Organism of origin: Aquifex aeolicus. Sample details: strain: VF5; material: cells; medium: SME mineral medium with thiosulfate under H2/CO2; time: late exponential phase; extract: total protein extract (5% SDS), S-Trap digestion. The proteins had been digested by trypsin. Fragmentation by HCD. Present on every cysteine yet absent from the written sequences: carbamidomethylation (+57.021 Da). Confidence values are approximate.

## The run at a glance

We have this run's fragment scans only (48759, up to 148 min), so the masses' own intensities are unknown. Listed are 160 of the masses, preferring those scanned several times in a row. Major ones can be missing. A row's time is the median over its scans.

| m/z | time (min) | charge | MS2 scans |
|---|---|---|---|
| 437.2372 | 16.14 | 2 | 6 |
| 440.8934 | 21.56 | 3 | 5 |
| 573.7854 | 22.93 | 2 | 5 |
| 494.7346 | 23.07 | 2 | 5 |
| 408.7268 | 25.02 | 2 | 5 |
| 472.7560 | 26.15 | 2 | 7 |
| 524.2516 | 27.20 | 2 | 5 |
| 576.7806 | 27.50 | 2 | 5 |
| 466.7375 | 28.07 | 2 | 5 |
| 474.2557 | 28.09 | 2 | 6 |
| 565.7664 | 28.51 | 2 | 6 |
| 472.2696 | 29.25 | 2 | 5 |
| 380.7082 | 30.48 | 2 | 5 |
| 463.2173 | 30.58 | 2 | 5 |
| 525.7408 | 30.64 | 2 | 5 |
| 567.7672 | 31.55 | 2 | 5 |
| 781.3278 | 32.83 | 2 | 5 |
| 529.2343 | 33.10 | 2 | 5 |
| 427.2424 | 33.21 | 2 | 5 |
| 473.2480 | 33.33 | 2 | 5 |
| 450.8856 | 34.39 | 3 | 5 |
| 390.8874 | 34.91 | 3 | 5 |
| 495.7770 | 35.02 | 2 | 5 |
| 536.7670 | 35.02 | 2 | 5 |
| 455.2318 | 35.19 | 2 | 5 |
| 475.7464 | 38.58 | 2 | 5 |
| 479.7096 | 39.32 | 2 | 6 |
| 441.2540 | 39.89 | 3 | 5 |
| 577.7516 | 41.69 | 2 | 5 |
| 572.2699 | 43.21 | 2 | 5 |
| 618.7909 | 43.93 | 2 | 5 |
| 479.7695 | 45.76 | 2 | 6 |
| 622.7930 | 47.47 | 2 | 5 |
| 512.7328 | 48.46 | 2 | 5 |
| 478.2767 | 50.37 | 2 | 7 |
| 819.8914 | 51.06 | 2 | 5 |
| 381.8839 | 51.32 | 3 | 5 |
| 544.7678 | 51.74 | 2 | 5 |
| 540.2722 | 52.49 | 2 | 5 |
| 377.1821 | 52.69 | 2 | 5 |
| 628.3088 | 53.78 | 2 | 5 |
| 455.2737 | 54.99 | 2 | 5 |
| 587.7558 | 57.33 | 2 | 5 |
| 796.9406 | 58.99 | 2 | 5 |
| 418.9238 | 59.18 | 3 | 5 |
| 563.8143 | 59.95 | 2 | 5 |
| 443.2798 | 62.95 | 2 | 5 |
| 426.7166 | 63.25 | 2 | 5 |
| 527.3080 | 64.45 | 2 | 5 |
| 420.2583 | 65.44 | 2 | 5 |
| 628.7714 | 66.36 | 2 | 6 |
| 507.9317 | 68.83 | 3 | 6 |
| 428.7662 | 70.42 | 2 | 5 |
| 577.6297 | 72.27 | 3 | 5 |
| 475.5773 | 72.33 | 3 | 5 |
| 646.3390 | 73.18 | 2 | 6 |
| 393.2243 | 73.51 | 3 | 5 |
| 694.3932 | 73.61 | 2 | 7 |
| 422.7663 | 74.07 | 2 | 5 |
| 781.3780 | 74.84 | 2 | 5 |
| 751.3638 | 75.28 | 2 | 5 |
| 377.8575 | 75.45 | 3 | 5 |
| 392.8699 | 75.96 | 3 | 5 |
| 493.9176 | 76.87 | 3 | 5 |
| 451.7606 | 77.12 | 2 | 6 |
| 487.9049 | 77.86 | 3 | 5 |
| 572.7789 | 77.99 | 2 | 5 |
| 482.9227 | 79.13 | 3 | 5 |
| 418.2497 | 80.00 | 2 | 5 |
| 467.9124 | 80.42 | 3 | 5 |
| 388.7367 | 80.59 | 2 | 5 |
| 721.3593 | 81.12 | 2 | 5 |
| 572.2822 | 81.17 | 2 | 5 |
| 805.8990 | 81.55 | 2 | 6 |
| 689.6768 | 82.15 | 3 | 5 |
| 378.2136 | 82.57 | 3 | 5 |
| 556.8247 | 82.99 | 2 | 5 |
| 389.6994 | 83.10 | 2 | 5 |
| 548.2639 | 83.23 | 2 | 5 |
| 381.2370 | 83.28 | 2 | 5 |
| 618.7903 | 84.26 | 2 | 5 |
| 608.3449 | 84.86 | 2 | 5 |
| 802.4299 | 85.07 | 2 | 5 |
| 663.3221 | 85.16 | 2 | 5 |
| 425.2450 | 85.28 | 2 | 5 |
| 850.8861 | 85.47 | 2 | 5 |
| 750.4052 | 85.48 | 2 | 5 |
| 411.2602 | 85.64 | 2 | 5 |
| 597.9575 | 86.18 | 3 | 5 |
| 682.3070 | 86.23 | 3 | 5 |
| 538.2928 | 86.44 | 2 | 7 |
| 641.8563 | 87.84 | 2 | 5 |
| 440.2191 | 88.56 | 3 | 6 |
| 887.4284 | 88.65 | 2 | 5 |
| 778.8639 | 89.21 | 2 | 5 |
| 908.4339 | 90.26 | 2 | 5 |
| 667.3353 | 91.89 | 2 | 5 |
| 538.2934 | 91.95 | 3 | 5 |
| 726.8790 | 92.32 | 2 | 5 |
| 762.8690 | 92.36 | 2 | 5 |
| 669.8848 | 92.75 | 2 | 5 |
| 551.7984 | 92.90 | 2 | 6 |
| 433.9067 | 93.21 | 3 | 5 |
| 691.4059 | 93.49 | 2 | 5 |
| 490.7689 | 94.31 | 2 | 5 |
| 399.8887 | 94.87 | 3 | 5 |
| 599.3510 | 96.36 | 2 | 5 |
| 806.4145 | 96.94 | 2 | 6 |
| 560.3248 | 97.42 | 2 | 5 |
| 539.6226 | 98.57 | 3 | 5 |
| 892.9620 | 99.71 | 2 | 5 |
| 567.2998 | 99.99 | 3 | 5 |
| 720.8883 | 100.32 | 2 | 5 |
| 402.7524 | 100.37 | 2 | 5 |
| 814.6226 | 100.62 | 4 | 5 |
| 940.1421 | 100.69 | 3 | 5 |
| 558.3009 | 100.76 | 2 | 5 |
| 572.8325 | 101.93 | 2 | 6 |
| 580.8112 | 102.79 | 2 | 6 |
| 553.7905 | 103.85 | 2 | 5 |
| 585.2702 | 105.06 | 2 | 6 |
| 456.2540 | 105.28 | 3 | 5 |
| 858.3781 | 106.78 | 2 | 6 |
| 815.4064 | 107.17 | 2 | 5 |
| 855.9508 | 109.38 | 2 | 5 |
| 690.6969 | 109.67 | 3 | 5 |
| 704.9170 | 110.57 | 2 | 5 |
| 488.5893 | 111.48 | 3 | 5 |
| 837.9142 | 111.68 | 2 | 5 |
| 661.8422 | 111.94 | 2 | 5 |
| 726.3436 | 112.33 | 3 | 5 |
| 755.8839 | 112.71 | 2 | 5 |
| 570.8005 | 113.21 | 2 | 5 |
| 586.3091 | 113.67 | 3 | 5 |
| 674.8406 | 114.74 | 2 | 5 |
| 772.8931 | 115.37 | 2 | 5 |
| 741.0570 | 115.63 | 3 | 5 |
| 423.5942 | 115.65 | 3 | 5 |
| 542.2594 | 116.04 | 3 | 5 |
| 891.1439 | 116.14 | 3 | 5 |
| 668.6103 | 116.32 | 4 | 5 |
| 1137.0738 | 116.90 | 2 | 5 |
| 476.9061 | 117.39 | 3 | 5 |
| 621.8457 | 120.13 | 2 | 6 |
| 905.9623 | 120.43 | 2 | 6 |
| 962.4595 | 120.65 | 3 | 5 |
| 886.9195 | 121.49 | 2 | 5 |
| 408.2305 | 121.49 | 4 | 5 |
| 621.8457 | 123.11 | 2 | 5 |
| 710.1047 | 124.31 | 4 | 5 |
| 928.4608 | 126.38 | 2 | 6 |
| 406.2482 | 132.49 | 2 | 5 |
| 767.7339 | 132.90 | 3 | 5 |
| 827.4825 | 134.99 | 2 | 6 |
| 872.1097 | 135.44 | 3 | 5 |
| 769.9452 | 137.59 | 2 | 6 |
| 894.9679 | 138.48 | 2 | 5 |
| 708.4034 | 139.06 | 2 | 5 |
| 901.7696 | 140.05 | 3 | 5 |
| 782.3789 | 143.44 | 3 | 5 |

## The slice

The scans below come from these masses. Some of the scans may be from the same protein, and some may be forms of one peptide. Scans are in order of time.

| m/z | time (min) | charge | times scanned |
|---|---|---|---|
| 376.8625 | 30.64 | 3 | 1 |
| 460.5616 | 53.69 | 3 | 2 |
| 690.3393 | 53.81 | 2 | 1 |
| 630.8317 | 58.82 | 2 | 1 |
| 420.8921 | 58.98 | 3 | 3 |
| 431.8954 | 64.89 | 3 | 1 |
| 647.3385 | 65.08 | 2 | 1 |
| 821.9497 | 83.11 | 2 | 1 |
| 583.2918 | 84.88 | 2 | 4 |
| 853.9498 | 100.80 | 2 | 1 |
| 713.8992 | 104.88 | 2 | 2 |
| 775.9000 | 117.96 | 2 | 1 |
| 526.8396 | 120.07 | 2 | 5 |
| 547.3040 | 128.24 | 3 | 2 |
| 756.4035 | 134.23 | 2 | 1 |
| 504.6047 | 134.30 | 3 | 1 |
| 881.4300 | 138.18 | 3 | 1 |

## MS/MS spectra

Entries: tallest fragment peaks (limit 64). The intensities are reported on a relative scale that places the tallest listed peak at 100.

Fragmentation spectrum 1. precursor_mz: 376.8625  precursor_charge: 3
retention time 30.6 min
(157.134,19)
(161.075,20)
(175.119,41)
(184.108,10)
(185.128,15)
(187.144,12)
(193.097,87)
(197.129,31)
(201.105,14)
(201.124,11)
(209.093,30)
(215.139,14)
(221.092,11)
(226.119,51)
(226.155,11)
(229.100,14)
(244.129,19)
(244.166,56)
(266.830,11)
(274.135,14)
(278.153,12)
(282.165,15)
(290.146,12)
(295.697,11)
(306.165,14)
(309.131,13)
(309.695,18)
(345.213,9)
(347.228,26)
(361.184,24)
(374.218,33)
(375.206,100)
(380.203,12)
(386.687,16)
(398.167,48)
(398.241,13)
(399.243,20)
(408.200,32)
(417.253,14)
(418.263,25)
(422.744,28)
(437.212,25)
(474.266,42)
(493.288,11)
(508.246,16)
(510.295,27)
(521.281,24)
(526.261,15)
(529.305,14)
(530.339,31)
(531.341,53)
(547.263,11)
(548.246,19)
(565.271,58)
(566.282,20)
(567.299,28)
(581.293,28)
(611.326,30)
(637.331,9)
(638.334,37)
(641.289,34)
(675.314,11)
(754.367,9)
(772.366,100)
Interpreted peaks:
278.153,y2
375.206,y3
675.314,y6
772.366,y7
386.687,y7^2
508.246,y9^2
754.367,b7
201.124,a2
ID: IDKPNADPMK [high]

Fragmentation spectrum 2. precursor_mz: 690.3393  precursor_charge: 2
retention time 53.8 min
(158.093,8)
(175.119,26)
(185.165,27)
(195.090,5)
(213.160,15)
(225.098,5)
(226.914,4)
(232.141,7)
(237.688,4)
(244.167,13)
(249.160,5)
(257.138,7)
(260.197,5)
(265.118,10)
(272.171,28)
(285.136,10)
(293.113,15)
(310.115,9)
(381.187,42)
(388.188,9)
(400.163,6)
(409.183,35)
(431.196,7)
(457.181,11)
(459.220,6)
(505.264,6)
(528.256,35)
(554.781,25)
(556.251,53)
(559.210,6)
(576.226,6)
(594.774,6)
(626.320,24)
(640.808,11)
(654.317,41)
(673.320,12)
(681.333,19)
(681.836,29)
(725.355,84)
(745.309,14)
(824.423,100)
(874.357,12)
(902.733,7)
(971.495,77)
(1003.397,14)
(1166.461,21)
Interpreted peaks:
175.119,y1
232.141,y2
654.317,y6
725.355,y7
824.423,y8
971.495,y9
554.781,y10^2
640.808,y12^2
409.183,b4
556.251,b5
158.093,y1-NH3
381.187,a4
528.256,a5
681.333,precursor-H2O^2
257.138,int HF-CO
265.118,int TY
285.136,int HF
310.115,int GDH
400.163,int DHF
457.181,int GDHF
681.836,precursor-H2O^2 M+1
ID: VGDHFVAGTTYGR [high]

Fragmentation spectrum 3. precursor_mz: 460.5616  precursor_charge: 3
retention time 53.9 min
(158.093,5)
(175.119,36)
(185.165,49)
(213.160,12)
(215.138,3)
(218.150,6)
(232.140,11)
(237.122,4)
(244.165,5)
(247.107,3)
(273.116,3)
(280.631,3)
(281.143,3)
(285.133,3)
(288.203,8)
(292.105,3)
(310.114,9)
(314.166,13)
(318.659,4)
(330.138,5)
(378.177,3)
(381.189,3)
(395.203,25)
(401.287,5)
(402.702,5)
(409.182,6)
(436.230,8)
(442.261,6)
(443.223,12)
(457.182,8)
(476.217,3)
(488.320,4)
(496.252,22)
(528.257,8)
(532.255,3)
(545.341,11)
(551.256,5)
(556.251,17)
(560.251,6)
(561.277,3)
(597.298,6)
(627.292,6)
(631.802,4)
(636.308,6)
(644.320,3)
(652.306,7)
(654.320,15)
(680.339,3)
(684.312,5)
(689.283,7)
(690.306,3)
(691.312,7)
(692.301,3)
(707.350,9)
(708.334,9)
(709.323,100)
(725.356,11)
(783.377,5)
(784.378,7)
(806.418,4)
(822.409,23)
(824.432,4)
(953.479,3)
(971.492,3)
Same neutral mass as scan 2, in a different charge state and at about the same time. Recurring here: scan 2's b4, b5, y1, y2, y6, y7, y8 and y9.
Interpreted peaks:
175.119,y1
232.140,y2
395.203,y3
496.252,y4
597.298,y5
654.320,y6
725.356,y7
824.432,y8
971.492,y9
409.182,b4
556.251,b5
783.377,b8
158.093,y1-NH3
378.177,y3-NH3
636.308,y6-H2O
318.659,y6-H2O^2
707.350,y7-H2O
806.418,y8-H2O
953.479,y9-H2O
631.802,y12-H2O^2
381.189,a4
528.257,a5
310.114,int GDH
457.182,int GDHF
ID: VGDHFVAGTTYGR [high]

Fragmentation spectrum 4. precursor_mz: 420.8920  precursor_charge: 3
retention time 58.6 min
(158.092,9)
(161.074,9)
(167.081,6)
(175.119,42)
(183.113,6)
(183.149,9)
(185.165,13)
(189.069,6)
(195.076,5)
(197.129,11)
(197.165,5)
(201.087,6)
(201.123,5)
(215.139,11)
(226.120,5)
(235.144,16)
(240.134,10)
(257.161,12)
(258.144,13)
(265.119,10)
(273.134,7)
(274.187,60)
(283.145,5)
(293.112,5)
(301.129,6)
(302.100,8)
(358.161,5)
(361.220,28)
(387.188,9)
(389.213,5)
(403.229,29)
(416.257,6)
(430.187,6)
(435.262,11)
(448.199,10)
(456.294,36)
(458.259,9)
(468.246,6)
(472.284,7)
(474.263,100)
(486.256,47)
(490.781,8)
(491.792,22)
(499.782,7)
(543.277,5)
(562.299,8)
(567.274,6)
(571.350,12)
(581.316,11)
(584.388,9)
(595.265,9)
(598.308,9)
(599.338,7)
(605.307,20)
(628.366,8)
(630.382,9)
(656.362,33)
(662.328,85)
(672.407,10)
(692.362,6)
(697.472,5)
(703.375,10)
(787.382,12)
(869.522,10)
Interpreted peaks:
175.119,y1
274.187,y2
403.229,y3
474.263,y4
605.307,y5
662.328,y6
258.144,b2
387.188,b3
486.256,b4
599.338,b5
656.362,b6
158.092,y1-NH3
257.161,y2-NH3
240.134,b2-H2O
468.246,b4-H2O
458.259,a4
628.366,a6
161.074,int GM-CO
189.069,int GM
201.087,int AE
358.161,int EEV
ID: KEEVIGMAEVR [high]

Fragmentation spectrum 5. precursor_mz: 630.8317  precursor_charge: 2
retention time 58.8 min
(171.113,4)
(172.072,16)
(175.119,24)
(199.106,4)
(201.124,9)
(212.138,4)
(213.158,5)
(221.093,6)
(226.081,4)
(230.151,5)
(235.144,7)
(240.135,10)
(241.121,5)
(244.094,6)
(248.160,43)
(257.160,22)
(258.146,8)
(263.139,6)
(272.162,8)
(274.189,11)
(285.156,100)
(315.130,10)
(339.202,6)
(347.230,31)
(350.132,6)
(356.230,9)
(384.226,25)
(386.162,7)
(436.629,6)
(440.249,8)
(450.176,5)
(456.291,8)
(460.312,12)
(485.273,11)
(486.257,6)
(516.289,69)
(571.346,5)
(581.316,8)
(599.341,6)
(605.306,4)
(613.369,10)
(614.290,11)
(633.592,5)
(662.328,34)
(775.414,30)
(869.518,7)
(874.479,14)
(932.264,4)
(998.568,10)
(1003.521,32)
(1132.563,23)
Same neutral mass as scan 4, in a different charge state and at about the same time. Shared peaks include scan 4's b2, b4, b5, y1, y2, y5 and y6.
Interpreted peaks:
175.119,y1
274.189,y2
605.306,y5
662.328,y6
775.414,y7
874.479,y8
1003.521,y9
1132.563,y10
258.146,b2
486.257,b4
599.341,b5
257.160,y2-NH3
240.135,b2-H2O
241.121,b2-NH3
230.151,a2
571.346,a5
ID: KEEVIGMAEVR [high]

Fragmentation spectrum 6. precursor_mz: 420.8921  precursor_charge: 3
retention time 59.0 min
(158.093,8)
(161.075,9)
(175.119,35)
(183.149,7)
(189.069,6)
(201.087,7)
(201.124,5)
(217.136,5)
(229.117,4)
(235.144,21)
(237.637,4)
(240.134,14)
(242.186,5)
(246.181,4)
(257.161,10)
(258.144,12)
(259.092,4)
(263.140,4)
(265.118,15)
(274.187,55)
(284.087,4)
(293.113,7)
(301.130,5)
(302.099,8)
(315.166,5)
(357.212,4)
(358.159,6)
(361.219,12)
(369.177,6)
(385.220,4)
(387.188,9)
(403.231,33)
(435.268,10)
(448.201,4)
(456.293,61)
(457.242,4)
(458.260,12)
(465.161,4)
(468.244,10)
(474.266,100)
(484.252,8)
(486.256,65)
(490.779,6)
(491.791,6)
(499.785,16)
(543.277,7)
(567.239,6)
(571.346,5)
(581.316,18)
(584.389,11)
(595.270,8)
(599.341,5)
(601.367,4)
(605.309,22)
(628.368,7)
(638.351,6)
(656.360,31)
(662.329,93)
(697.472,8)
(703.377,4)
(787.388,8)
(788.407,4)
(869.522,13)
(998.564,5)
The same precursor as scan 4 and at about the same time. Shared peaks include that scan's b5, b6, y1, y2, y3, y4, y5 and y6.
Interpreted peaks:
175.119,y1
274.187,y2
403.231,y3
474.266,y4
237.637,y4^2
605.309,y5
662.329,y6
258.144,b2
387.188,b3
486.256,b4
599.341,b5
656.360,b6
158.093,y1-NH3
257.161,y2-NH3
385.220,y3-H2O
457.242,y4-NH3
240.134,b2-H2O
369.177,b3-H2O
468.244,b4-H2O
638.351,b6-H2O
458.260,a4
571.346,a5
628.368,a6
161.075,int GM-CO
189.069,int GM
201.087,int AE
201.124,int EV-CO
229.117,int EV
259.092,int EE
358.159,int EEV
ID: KEEVIGMAEVR [high]

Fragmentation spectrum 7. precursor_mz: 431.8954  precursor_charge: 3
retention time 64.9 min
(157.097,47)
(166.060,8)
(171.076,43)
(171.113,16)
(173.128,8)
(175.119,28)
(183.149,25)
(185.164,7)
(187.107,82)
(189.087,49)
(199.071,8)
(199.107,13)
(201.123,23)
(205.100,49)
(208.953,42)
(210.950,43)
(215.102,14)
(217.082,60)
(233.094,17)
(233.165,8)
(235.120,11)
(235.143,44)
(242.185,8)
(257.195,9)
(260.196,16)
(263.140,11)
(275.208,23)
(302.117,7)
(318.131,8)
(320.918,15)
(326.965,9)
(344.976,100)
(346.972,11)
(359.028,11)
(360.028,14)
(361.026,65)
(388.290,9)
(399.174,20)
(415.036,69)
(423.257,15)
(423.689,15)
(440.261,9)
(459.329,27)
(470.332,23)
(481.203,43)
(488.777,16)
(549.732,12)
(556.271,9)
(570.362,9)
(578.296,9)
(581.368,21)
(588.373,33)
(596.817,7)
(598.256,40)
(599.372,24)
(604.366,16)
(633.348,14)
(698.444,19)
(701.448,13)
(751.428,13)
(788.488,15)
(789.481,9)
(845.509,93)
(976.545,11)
Interpreted peaks:
275.208,y2
388.290,y3
459.329,y4
588.373,y5
701.448,y6
788.488,y7
845.509,y8
423.257,y8^2
976.545,y9
488.777,y9^2
596.817,y11^2
217.082,b2
318.131,b3
257.195,y2-H2O
570.362,y5-H2O
199.071,b2-H2O
189.087,a2
ID: TDTMGSLEALKK [high]

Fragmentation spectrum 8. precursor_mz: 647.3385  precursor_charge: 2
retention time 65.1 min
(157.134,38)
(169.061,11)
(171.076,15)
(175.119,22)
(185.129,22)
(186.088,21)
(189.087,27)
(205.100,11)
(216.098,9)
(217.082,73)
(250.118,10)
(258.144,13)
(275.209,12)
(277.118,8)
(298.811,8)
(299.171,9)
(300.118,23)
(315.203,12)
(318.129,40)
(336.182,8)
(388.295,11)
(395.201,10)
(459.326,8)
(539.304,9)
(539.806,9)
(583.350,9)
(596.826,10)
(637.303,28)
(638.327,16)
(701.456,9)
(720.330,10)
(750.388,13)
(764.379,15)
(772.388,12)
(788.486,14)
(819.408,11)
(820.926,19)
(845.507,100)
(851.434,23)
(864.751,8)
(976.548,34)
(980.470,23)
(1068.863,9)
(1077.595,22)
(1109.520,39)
Same neutral mass as scan 7, at another charge and at about the same time. The peaks in common include that scan's b3, y2, y3, y4, y6, y7, y8 and y9.
Interpreted peaks:
275.209,y2
388.295,y3
459.326,y4
701.456,y6
788.486,y7
845.507,y8
976.548,y9
1077.595,y10
539.304,y10^2
217.082,b2
318.129,b3
300.118,b3-H2O
189.087,a2
638.327,precursor-H2O^2
157.134,int AL-CO
185.129,int AL
258.144,int GSL
539.806,y10^2 M+1
ID: TDTMGSLEALKK [high]

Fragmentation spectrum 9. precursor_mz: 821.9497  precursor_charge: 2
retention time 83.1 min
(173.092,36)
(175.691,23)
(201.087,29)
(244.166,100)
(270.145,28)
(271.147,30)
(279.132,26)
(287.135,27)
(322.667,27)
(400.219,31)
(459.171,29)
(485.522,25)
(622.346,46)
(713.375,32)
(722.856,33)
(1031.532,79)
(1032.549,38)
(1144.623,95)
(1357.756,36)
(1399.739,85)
Interpreted peaks:
244.166,y2
1144.623,y10
622.346,y11^2
287.135,b4
400.219,b5
1399.739,b14
ID: ASGAIVIGFNTRPDPK [fairly high]

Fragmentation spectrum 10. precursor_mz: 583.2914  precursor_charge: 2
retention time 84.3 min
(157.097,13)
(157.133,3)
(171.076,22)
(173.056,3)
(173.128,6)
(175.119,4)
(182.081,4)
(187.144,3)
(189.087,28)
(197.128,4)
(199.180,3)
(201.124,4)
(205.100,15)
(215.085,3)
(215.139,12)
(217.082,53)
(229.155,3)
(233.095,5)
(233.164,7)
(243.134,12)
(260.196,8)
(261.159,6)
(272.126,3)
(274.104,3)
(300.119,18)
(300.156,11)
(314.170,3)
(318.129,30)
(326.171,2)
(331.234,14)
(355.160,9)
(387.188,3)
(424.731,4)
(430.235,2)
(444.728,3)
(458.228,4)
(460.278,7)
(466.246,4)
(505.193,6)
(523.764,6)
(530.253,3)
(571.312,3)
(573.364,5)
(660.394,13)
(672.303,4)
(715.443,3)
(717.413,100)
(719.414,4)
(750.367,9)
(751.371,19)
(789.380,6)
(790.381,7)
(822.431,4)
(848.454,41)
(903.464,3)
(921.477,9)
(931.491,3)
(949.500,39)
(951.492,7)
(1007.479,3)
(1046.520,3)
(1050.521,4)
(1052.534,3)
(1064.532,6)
Compared with scan 8, the neutral mass is about 128.09 Da lighter. The peaks in common include that scan's b2 and b3. Moved by the same mass: that scan's y3 to 260.196 (y2 here), y4 to 331.234 (y3 here), y6 to 573.364 (y5 here), y7 to 660.394 (y6 here), y8 to 717.413 (y7 here).
Interpreted peaks:
260.196,y2
331.234,y3
460.278,y4
573.364,y5
660.394,y6
717.413,y7
848.454,y8
424.731,y8^2
949.500,y9
1064.532,y10
217.082,b2
318.129,b3
931.491,y9-H2O
466.246,y9-H2O^2
1046.520,y10-H2O
523.764,y10-H2O^2
300.119,b3-H2O
189.087,a2
173.128,int SL-CO
201.124,int SL
205.100,int TM-CO
215.085,int TM-H2O
215.139,int LE-CO
233.095,int TM
243.134,int LE
314.170,int LEA
387.188,int GSLE
ID: TDTMGSLEALK [high]

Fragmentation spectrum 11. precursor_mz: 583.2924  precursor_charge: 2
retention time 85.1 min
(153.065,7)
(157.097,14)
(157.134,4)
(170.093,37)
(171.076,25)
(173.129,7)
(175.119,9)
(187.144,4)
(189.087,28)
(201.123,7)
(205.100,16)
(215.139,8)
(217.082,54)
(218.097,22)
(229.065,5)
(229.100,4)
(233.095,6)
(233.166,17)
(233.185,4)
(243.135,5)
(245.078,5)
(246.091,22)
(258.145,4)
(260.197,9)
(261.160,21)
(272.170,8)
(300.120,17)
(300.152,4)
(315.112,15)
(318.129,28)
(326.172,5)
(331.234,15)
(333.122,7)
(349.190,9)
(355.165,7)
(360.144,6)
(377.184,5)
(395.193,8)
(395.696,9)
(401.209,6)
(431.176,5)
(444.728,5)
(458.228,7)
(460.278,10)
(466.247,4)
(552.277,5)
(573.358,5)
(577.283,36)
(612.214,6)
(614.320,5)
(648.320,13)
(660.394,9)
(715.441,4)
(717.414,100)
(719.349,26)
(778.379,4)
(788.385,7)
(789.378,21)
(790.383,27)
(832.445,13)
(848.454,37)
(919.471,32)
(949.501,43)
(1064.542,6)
Same precursor as scan 10. Shared peaks include that scan's y2, y3, y4, y5, y6, y7, y8 and y9.
Interpreted peaks:
260.197,y2
331.234,y3
460.278,y4
573.358,y5
660.394,y6
717.414,y7
848.454,y8
949.501,y9
217.082,b2
318.129,b3
466.247,y9-H2O^2
300.120,b3-H2O
189.087,a2
258.145,int GSL
ID: TDTMGSLEALK [high]

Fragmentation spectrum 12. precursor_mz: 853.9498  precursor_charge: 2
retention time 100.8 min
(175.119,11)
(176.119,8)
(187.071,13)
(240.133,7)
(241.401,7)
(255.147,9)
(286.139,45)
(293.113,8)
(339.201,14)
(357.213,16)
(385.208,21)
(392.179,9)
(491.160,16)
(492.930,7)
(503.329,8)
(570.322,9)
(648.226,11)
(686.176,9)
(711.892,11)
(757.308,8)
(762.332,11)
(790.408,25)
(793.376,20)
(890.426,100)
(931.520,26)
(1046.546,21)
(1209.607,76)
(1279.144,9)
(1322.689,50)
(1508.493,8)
Interpreted peaks:
175.119,y1
503.329,y4
931.520,y8
1046.546,y9
1209.607,y10
1322.689,y11
187.071,b2
286.139,b3
385.208,b4
357.213,a4
392.179,int IYD
ID: EGVVIYDGEIESLKR [high]

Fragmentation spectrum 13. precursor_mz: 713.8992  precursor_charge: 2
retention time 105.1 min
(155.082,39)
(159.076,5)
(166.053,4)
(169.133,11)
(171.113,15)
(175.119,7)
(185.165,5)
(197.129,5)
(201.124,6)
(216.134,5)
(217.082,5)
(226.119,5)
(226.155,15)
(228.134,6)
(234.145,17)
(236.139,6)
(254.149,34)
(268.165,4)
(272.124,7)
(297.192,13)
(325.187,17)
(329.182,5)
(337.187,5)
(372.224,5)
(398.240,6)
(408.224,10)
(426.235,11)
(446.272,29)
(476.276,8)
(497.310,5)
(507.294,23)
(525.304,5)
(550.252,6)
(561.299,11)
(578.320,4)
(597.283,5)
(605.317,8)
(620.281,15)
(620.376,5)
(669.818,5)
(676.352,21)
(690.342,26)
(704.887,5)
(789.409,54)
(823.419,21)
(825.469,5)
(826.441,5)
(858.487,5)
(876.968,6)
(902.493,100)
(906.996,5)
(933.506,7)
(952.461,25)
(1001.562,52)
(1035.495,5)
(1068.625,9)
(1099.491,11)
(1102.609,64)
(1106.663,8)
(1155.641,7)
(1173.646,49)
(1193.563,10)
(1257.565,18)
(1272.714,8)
Interpreted peaks:
175.119,y1
446.272,y4
561.299,y5
690.342,y6
789.409,y7
902.493,y8
1001.562,y9
1102.609,y10
1173.646,y11
1272.714,y12
155.082,b2
254.149,b3
325.187,b4
426.235,b5
525.304,b6
372.224,y3-NH3
1155.641,y11-H2O
578.320,y11-H2O^2
236.139,b3-H2O
408.224,b5-H2O
507.294,b6-H2O
620.376,b7-H2O
226.155,a3
297.192,a4
398.240,a5
497.310,a6
704.887,precursor-H2O^2
159.076,int GT
169.133,int PV-CO
197.129,int PV
201.124,int TV
268.165,int PVA
ID: GPVATVIVEDGTLR [high]
Looks chimeric with: AVGTM(+15.99)EFAEEISK, 2+, precursor 714.34. Ions: b2 171.113, b3 228.134, y2 234.145, b4 329.182, y5 605.317, y6 676.352, y7 823.419, y8 952.461, y9 1099.491, y11 1257.565

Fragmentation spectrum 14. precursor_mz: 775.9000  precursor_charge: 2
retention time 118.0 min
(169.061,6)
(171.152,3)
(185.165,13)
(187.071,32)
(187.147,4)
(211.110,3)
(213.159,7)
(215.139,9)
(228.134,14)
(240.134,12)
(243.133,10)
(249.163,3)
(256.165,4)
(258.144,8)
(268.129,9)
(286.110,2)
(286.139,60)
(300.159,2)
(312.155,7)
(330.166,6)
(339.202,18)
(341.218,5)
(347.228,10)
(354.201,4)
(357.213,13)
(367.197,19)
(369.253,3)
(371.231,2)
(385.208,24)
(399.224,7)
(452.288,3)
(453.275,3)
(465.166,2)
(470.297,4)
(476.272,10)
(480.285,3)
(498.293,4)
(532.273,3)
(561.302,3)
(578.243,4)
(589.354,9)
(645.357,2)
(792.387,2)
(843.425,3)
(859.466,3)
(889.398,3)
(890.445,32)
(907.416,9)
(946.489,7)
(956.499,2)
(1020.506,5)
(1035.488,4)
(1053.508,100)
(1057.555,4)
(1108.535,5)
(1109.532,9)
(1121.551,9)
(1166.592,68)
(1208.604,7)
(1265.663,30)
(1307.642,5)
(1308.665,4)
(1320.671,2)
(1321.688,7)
Against scan 12, this peptide measures about 156.10 Da lighter. Recurring here: scan 12's b2, b3 and b4. Moved by the same mass: that scan's y4 to 347.228 (y3 here), y9 to 890.445 (y8 here), y10 to 1053.508 (y9 here), y11 to 1166.592 (y10 here).
Interpreted peaks:
347.228,y3
476.272,y4
589.354,y5
890.445,y8
1053.508,y9
1166.592,y10
1265.663,y11
187.071,b2
286.139,b3
385.208,b4
498.293,b5
169.061,b2-H2O
268.129,b3-H2O
367.197,b4-H2O
480.285,b5-H2O
258.144,a3
357.213,a4
470.297,a5
185.165,int VI-CO
213.159,int VI
215.139,int EI-CO
243.133,int EI
256.165,int GVV
312.155,int IES-H2O
330.166,int IES
ID: EGVVIYDGEIESLK [high]

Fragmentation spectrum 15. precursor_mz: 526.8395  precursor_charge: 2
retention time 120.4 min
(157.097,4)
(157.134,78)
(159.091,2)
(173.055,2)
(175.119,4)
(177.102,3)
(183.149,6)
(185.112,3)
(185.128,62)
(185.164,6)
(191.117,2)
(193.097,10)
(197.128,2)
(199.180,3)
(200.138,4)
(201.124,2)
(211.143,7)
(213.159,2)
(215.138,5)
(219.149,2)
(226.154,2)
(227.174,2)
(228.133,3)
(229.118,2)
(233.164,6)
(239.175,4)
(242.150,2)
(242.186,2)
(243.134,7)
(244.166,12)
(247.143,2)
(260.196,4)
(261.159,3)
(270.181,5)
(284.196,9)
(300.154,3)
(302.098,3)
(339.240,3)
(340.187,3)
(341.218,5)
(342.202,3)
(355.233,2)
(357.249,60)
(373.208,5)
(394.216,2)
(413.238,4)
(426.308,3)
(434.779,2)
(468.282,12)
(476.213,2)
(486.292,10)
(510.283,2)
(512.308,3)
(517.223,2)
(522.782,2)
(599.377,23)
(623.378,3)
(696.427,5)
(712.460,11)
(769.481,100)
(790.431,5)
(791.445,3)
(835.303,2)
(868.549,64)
Interpreted peaks:
260.196,y2
357.249,y3
486.292,y4
599.377,y5
712.460,y6
769.481,y7
868.549,y8
434.779,y8^2
185.128,b2
284.196,b3
341.218,b4
696.427,b7
242.186,y2-H2O
339.240,y3-H2O
468.282,y4-H2O
157.134,a2
157.097,int VG
183.149,int PI-CO
185.164,int LV-CO
199.180,int LL-CO
211.143,int PI
213.159,int LV
215.138,int LE-CO
227.174,int LL
243.134,int LE
270.181,int LVG
340.187,int LEP
413.238,int GLLE
ID: ALVGLLEPIK [high]

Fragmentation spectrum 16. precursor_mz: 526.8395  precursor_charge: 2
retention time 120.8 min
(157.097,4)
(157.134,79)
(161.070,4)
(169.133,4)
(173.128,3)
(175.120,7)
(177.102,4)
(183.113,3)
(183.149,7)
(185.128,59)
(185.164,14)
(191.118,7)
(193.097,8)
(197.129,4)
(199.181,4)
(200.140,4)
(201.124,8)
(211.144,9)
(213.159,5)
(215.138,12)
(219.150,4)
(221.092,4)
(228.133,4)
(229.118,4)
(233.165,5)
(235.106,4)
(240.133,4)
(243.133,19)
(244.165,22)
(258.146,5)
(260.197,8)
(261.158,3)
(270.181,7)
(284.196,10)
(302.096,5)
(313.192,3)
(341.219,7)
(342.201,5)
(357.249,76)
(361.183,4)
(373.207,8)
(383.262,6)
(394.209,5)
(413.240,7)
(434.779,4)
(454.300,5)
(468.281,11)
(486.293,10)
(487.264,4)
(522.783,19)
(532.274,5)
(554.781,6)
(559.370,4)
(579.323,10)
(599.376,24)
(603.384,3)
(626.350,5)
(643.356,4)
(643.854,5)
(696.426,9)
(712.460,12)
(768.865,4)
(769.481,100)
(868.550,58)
The same precursor as scan 15 and at about the same time. Recurring here: scan 15's y2, y3, y4, y5, y6, y7, y8 and y8^2.
Interpreted peaks:
260.197,y2
357.249,y3
486.293,y4
599.376,y5
712.460,y6
769.481,y7
868.550,y8
434.779,y8^2
185.128,b2
284.196,b3
341.219,b4
454.300,b5
696.426,b7
468.281,y4-H2O
157.134,a2
157.097,int VG
183.149,int PI-CO
185.164,int LV-CO
211.144,int PI
213.159,int LV
215.138,int LE-CO
243.133,int LE
270.181,int LVG
383.262,int LVGL
413.240,int GLLE
ID: ALVGLLEPIK [high]

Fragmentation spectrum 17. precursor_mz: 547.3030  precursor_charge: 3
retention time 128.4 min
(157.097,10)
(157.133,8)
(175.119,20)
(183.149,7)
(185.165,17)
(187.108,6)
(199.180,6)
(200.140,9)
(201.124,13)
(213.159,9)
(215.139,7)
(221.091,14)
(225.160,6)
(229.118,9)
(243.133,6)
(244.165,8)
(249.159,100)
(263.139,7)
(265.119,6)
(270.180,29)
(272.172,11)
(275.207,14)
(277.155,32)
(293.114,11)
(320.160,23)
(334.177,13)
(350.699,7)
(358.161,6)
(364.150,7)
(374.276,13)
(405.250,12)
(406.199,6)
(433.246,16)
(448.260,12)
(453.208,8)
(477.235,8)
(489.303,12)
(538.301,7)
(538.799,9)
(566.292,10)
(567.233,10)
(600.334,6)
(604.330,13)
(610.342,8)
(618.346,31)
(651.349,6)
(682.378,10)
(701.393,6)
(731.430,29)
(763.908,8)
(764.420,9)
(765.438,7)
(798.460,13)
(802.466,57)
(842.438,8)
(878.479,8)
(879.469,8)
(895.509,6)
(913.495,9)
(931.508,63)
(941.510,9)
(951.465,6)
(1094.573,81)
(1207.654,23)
Interpreted peaks:
275.207,y2
374.276,y3
489.303,y4
618.346,y5
731.430,y6
802.466,y7
931.508,y8
1094.573,y9
1207.654,y10
604.330,y10^2
682.378,y12^2
763.908,y13^2
277.155,b2
334.177,b3
433.246,b4
600.334,y5-H2O
913.495,y8-H2O
249.159,a2
405.250,a4
157.097,int GV
185.165,int VI-CO
213.159,int VI
215.139,int IE-CO
221.091,int YG
243.133,int IE
265.119,int YE-CO
270.180,int GVI
293.114,int YE
320.160,int YGV
358.161,int IED
364.150,int YEA
406.199,int IYE
477.235,int IYEA
ID: LYGVIYEAIEDVKK [high]

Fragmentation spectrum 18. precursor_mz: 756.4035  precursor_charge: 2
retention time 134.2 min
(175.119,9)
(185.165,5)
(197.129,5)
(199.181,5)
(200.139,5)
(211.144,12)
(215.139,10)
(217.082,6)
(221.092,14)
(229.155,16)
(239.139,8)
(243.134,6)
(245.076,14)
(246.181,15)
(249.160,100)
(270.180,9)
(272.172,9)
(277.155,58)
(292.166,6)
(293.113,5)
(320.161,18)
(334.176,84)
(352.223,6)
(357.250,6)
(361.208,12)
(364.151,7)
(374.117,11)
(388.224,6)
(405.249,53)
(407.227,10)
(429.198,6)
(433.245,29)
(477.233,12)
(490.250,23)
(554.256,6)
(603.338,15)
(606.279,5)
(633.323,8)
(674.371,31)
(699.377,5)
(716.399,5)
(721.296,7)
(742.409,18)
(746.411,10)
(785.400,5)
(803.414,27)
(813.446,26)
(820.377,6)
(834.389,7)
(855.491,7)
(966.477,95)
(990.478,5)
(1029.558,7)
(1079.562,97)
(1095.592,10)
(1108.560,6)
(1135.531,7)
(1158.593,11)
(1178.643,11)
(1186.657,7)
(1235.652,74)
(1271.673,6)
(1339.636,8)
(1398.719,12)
Compared with scan 17, the neutral mass is about 128.09 Da lighter. Shared peaks include that scan's b2, b3 and b4. Shifted by that mass: scan 17's y3 to 246.181 (y2 here), y4 to 361.208 (y3 here), y5 to 490.250 (y4 here), y6 to 603.338 (y5 here), y7 to 674.371 (y6 here).
Interpreted peaks:
246.181,y2
361.208,y3
490.250,y4
603.338,y5
674.371,y6
803.414,y7
966.477,y8
1079.562,y9
1235.652,y11
1398.719,y12
277.155,b2
334.176,b3
433.245,b4
229.155,y2-NH3
785.400,y7-H2O
249.160,a2
405.249,a4
215.139,int IE-CO
217.082,int ED-CO
221.092,int YG
243.134,int IE
245.076,int ED
270.180,int GVI
293.113,int YE
320.161,int YGV
364.151,int YEA
429.198,int AIED
477.233,int IYEA
ID: LYGVIYEAIEDVK [high]

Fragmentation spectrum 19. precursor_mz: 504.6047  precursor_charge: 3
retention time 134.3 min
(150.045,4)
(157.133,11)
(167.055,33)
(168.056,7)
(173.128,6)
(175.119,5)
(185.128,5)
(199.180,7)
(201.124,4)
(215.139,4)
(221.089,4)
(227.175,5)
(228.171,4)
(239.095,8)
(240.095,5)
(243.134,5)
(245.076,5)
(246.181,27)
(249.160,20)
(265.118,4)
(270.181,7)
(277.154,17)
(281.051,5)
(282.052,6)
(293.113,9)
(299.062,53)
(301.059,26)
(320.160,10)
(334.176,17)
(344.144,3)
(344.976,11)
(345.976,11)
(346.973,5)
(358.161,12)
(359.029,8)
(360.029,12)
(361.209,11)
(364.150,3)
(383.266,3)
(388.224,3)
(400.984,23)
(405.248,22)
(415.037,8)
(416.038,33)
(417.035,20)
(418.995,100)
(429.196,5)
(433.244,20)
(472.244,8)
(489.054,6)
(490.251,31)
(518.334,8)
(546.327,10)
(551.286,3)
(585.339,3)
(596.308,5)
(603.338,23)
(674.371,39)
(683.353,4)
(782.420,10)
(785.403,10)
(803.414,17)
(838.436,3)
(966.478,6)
The same neutral mass as scan 18, in a different charge state and at about the same time. Shared peaks include scan 18's b4, y2, y3, y4, y5, y6, y7 and y8.
Interpreted peaks:
246.181,y2
361.209,y3
490.251,y4
603.338,y5
674.371,y6
803.414,y7
966.478,y8
277.154,b2
334.176,b3
433.244,b4
546.327,b5
838.436,b7
228.171,y2-H2O
472.244,y4-H2O
785.403,y7-H2O
249.160,a2
405.248,a4
518.334,a5
270.181,int GVI
320.160,int YGV
344.144,int EDV
358.161,int IED
364.150,int YEA
429.196,int AIED
ID: LYGVIYEAIEDVK [high]

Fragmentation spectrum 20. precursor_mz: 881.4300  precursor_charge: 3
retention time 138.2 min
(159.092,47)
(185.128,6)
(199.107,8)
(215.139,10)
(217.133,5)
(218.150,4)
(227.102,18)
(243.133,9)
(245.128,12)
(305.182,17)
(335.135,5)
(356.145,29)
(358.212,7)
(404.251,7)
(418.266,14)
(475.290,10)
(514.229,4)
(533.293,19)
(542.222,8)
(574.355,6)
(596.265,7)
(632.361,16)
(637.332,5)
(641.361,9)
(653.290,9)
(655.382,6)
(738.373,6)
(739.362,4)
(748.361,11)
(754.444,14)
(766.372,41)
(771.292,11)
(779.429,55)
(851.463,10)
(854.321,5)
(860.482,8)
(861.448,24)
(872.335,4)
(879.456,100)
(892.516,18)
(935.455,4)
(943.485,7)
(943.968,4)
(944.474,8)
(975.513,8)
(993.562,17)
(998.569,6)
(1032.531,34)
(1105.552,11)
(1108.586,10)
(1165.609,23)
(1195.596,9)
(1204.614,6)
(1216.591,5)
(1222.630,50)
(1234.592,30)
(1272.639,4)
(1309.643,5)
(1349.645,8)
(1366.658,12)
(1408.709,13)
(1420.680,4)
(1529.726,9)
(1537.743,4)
Interpreted peaks:
218.150,y2
305.182,y3
418.266,y4
533.293,y5
632.361,y6
779.429,y7
892.516,y8
993.562,y9
1108.586,y10
1165.609,y11
1222.630,y12
1408.709,y13
1537.743,y14
243.133,b2
596.265,b5
653.290,b6
766.372,b7
879.456,b8
1105.552,b10
1234.592,b11
1420.680,b12
1204.614,y12-H2O
748.361,b7-H2O
861.448,b8-H2O
1216.591,b11-H2O
215.139,a2
738.373,a7
851.463,a8
199.107,int PE-CO
227.102,int PE
356.145,int PEE
542.222,int PEEW
159.092,W immonium
ID: ELSEHGLIPEEWGGDTIFVDISAK [fairly high]

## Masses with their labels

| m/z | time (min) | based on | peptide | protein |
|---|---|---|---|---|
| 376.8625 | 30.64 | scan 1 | IDKPNADPMK | infB |
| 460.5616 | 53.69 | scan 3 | VGDHFVAGTTYGR | infB |
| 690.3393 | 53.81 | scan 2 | VGDHFVAGTTYGR | infB |
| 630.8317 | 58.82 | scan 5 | KEEVIGMAEVR | infB |
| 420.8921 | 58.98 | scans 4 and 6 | KEEVIGMAEVR | infB |
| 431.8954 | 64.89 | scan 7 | TDTMGSLEALKK | infB |
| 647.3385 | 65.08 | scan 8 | TDTMGSLEALKK | infB |
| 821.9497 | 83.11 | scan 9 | ASGAIVIGFNTRPDPK | infB |
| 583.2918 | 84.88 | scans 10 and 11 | TDTMGSLEALK | infB |
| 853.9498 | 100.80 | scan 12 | EGVVIYDGEIESLKR | infB |
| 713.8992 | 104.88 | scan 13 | GPVATVIVEDGTLR | infB |
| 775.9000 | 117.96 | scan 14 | EGVVIYDGEIESLK | infB |
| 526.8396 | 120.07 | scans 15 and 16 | ALVGLLEPIK | infB |
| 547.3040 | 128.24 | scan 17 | LYGVIYEAIEDVKK | infB |
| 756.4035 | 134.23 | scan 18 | LYGVIYEAIEDVK | infB |
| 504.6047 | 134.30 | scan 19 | LYGVIYEAIEDVK | infB |
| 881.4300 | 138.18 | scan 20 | ELSEHGLIPEEWGGDTIFVDISAK | infB |

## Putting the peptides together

- Scans 1, 2, 3, 4, 5, 6, 7, 8, 9, 10, 11, 12, 13, 14, 15, 16, 17, 18, 19 and 20: 13 peptides of Translation initiation factor IF-2 (infB, O67825). These scans cover residues 418-427, 431-454, 497-523, 611-622, 654-669, 683-717 and 749-763 of its 805 residues.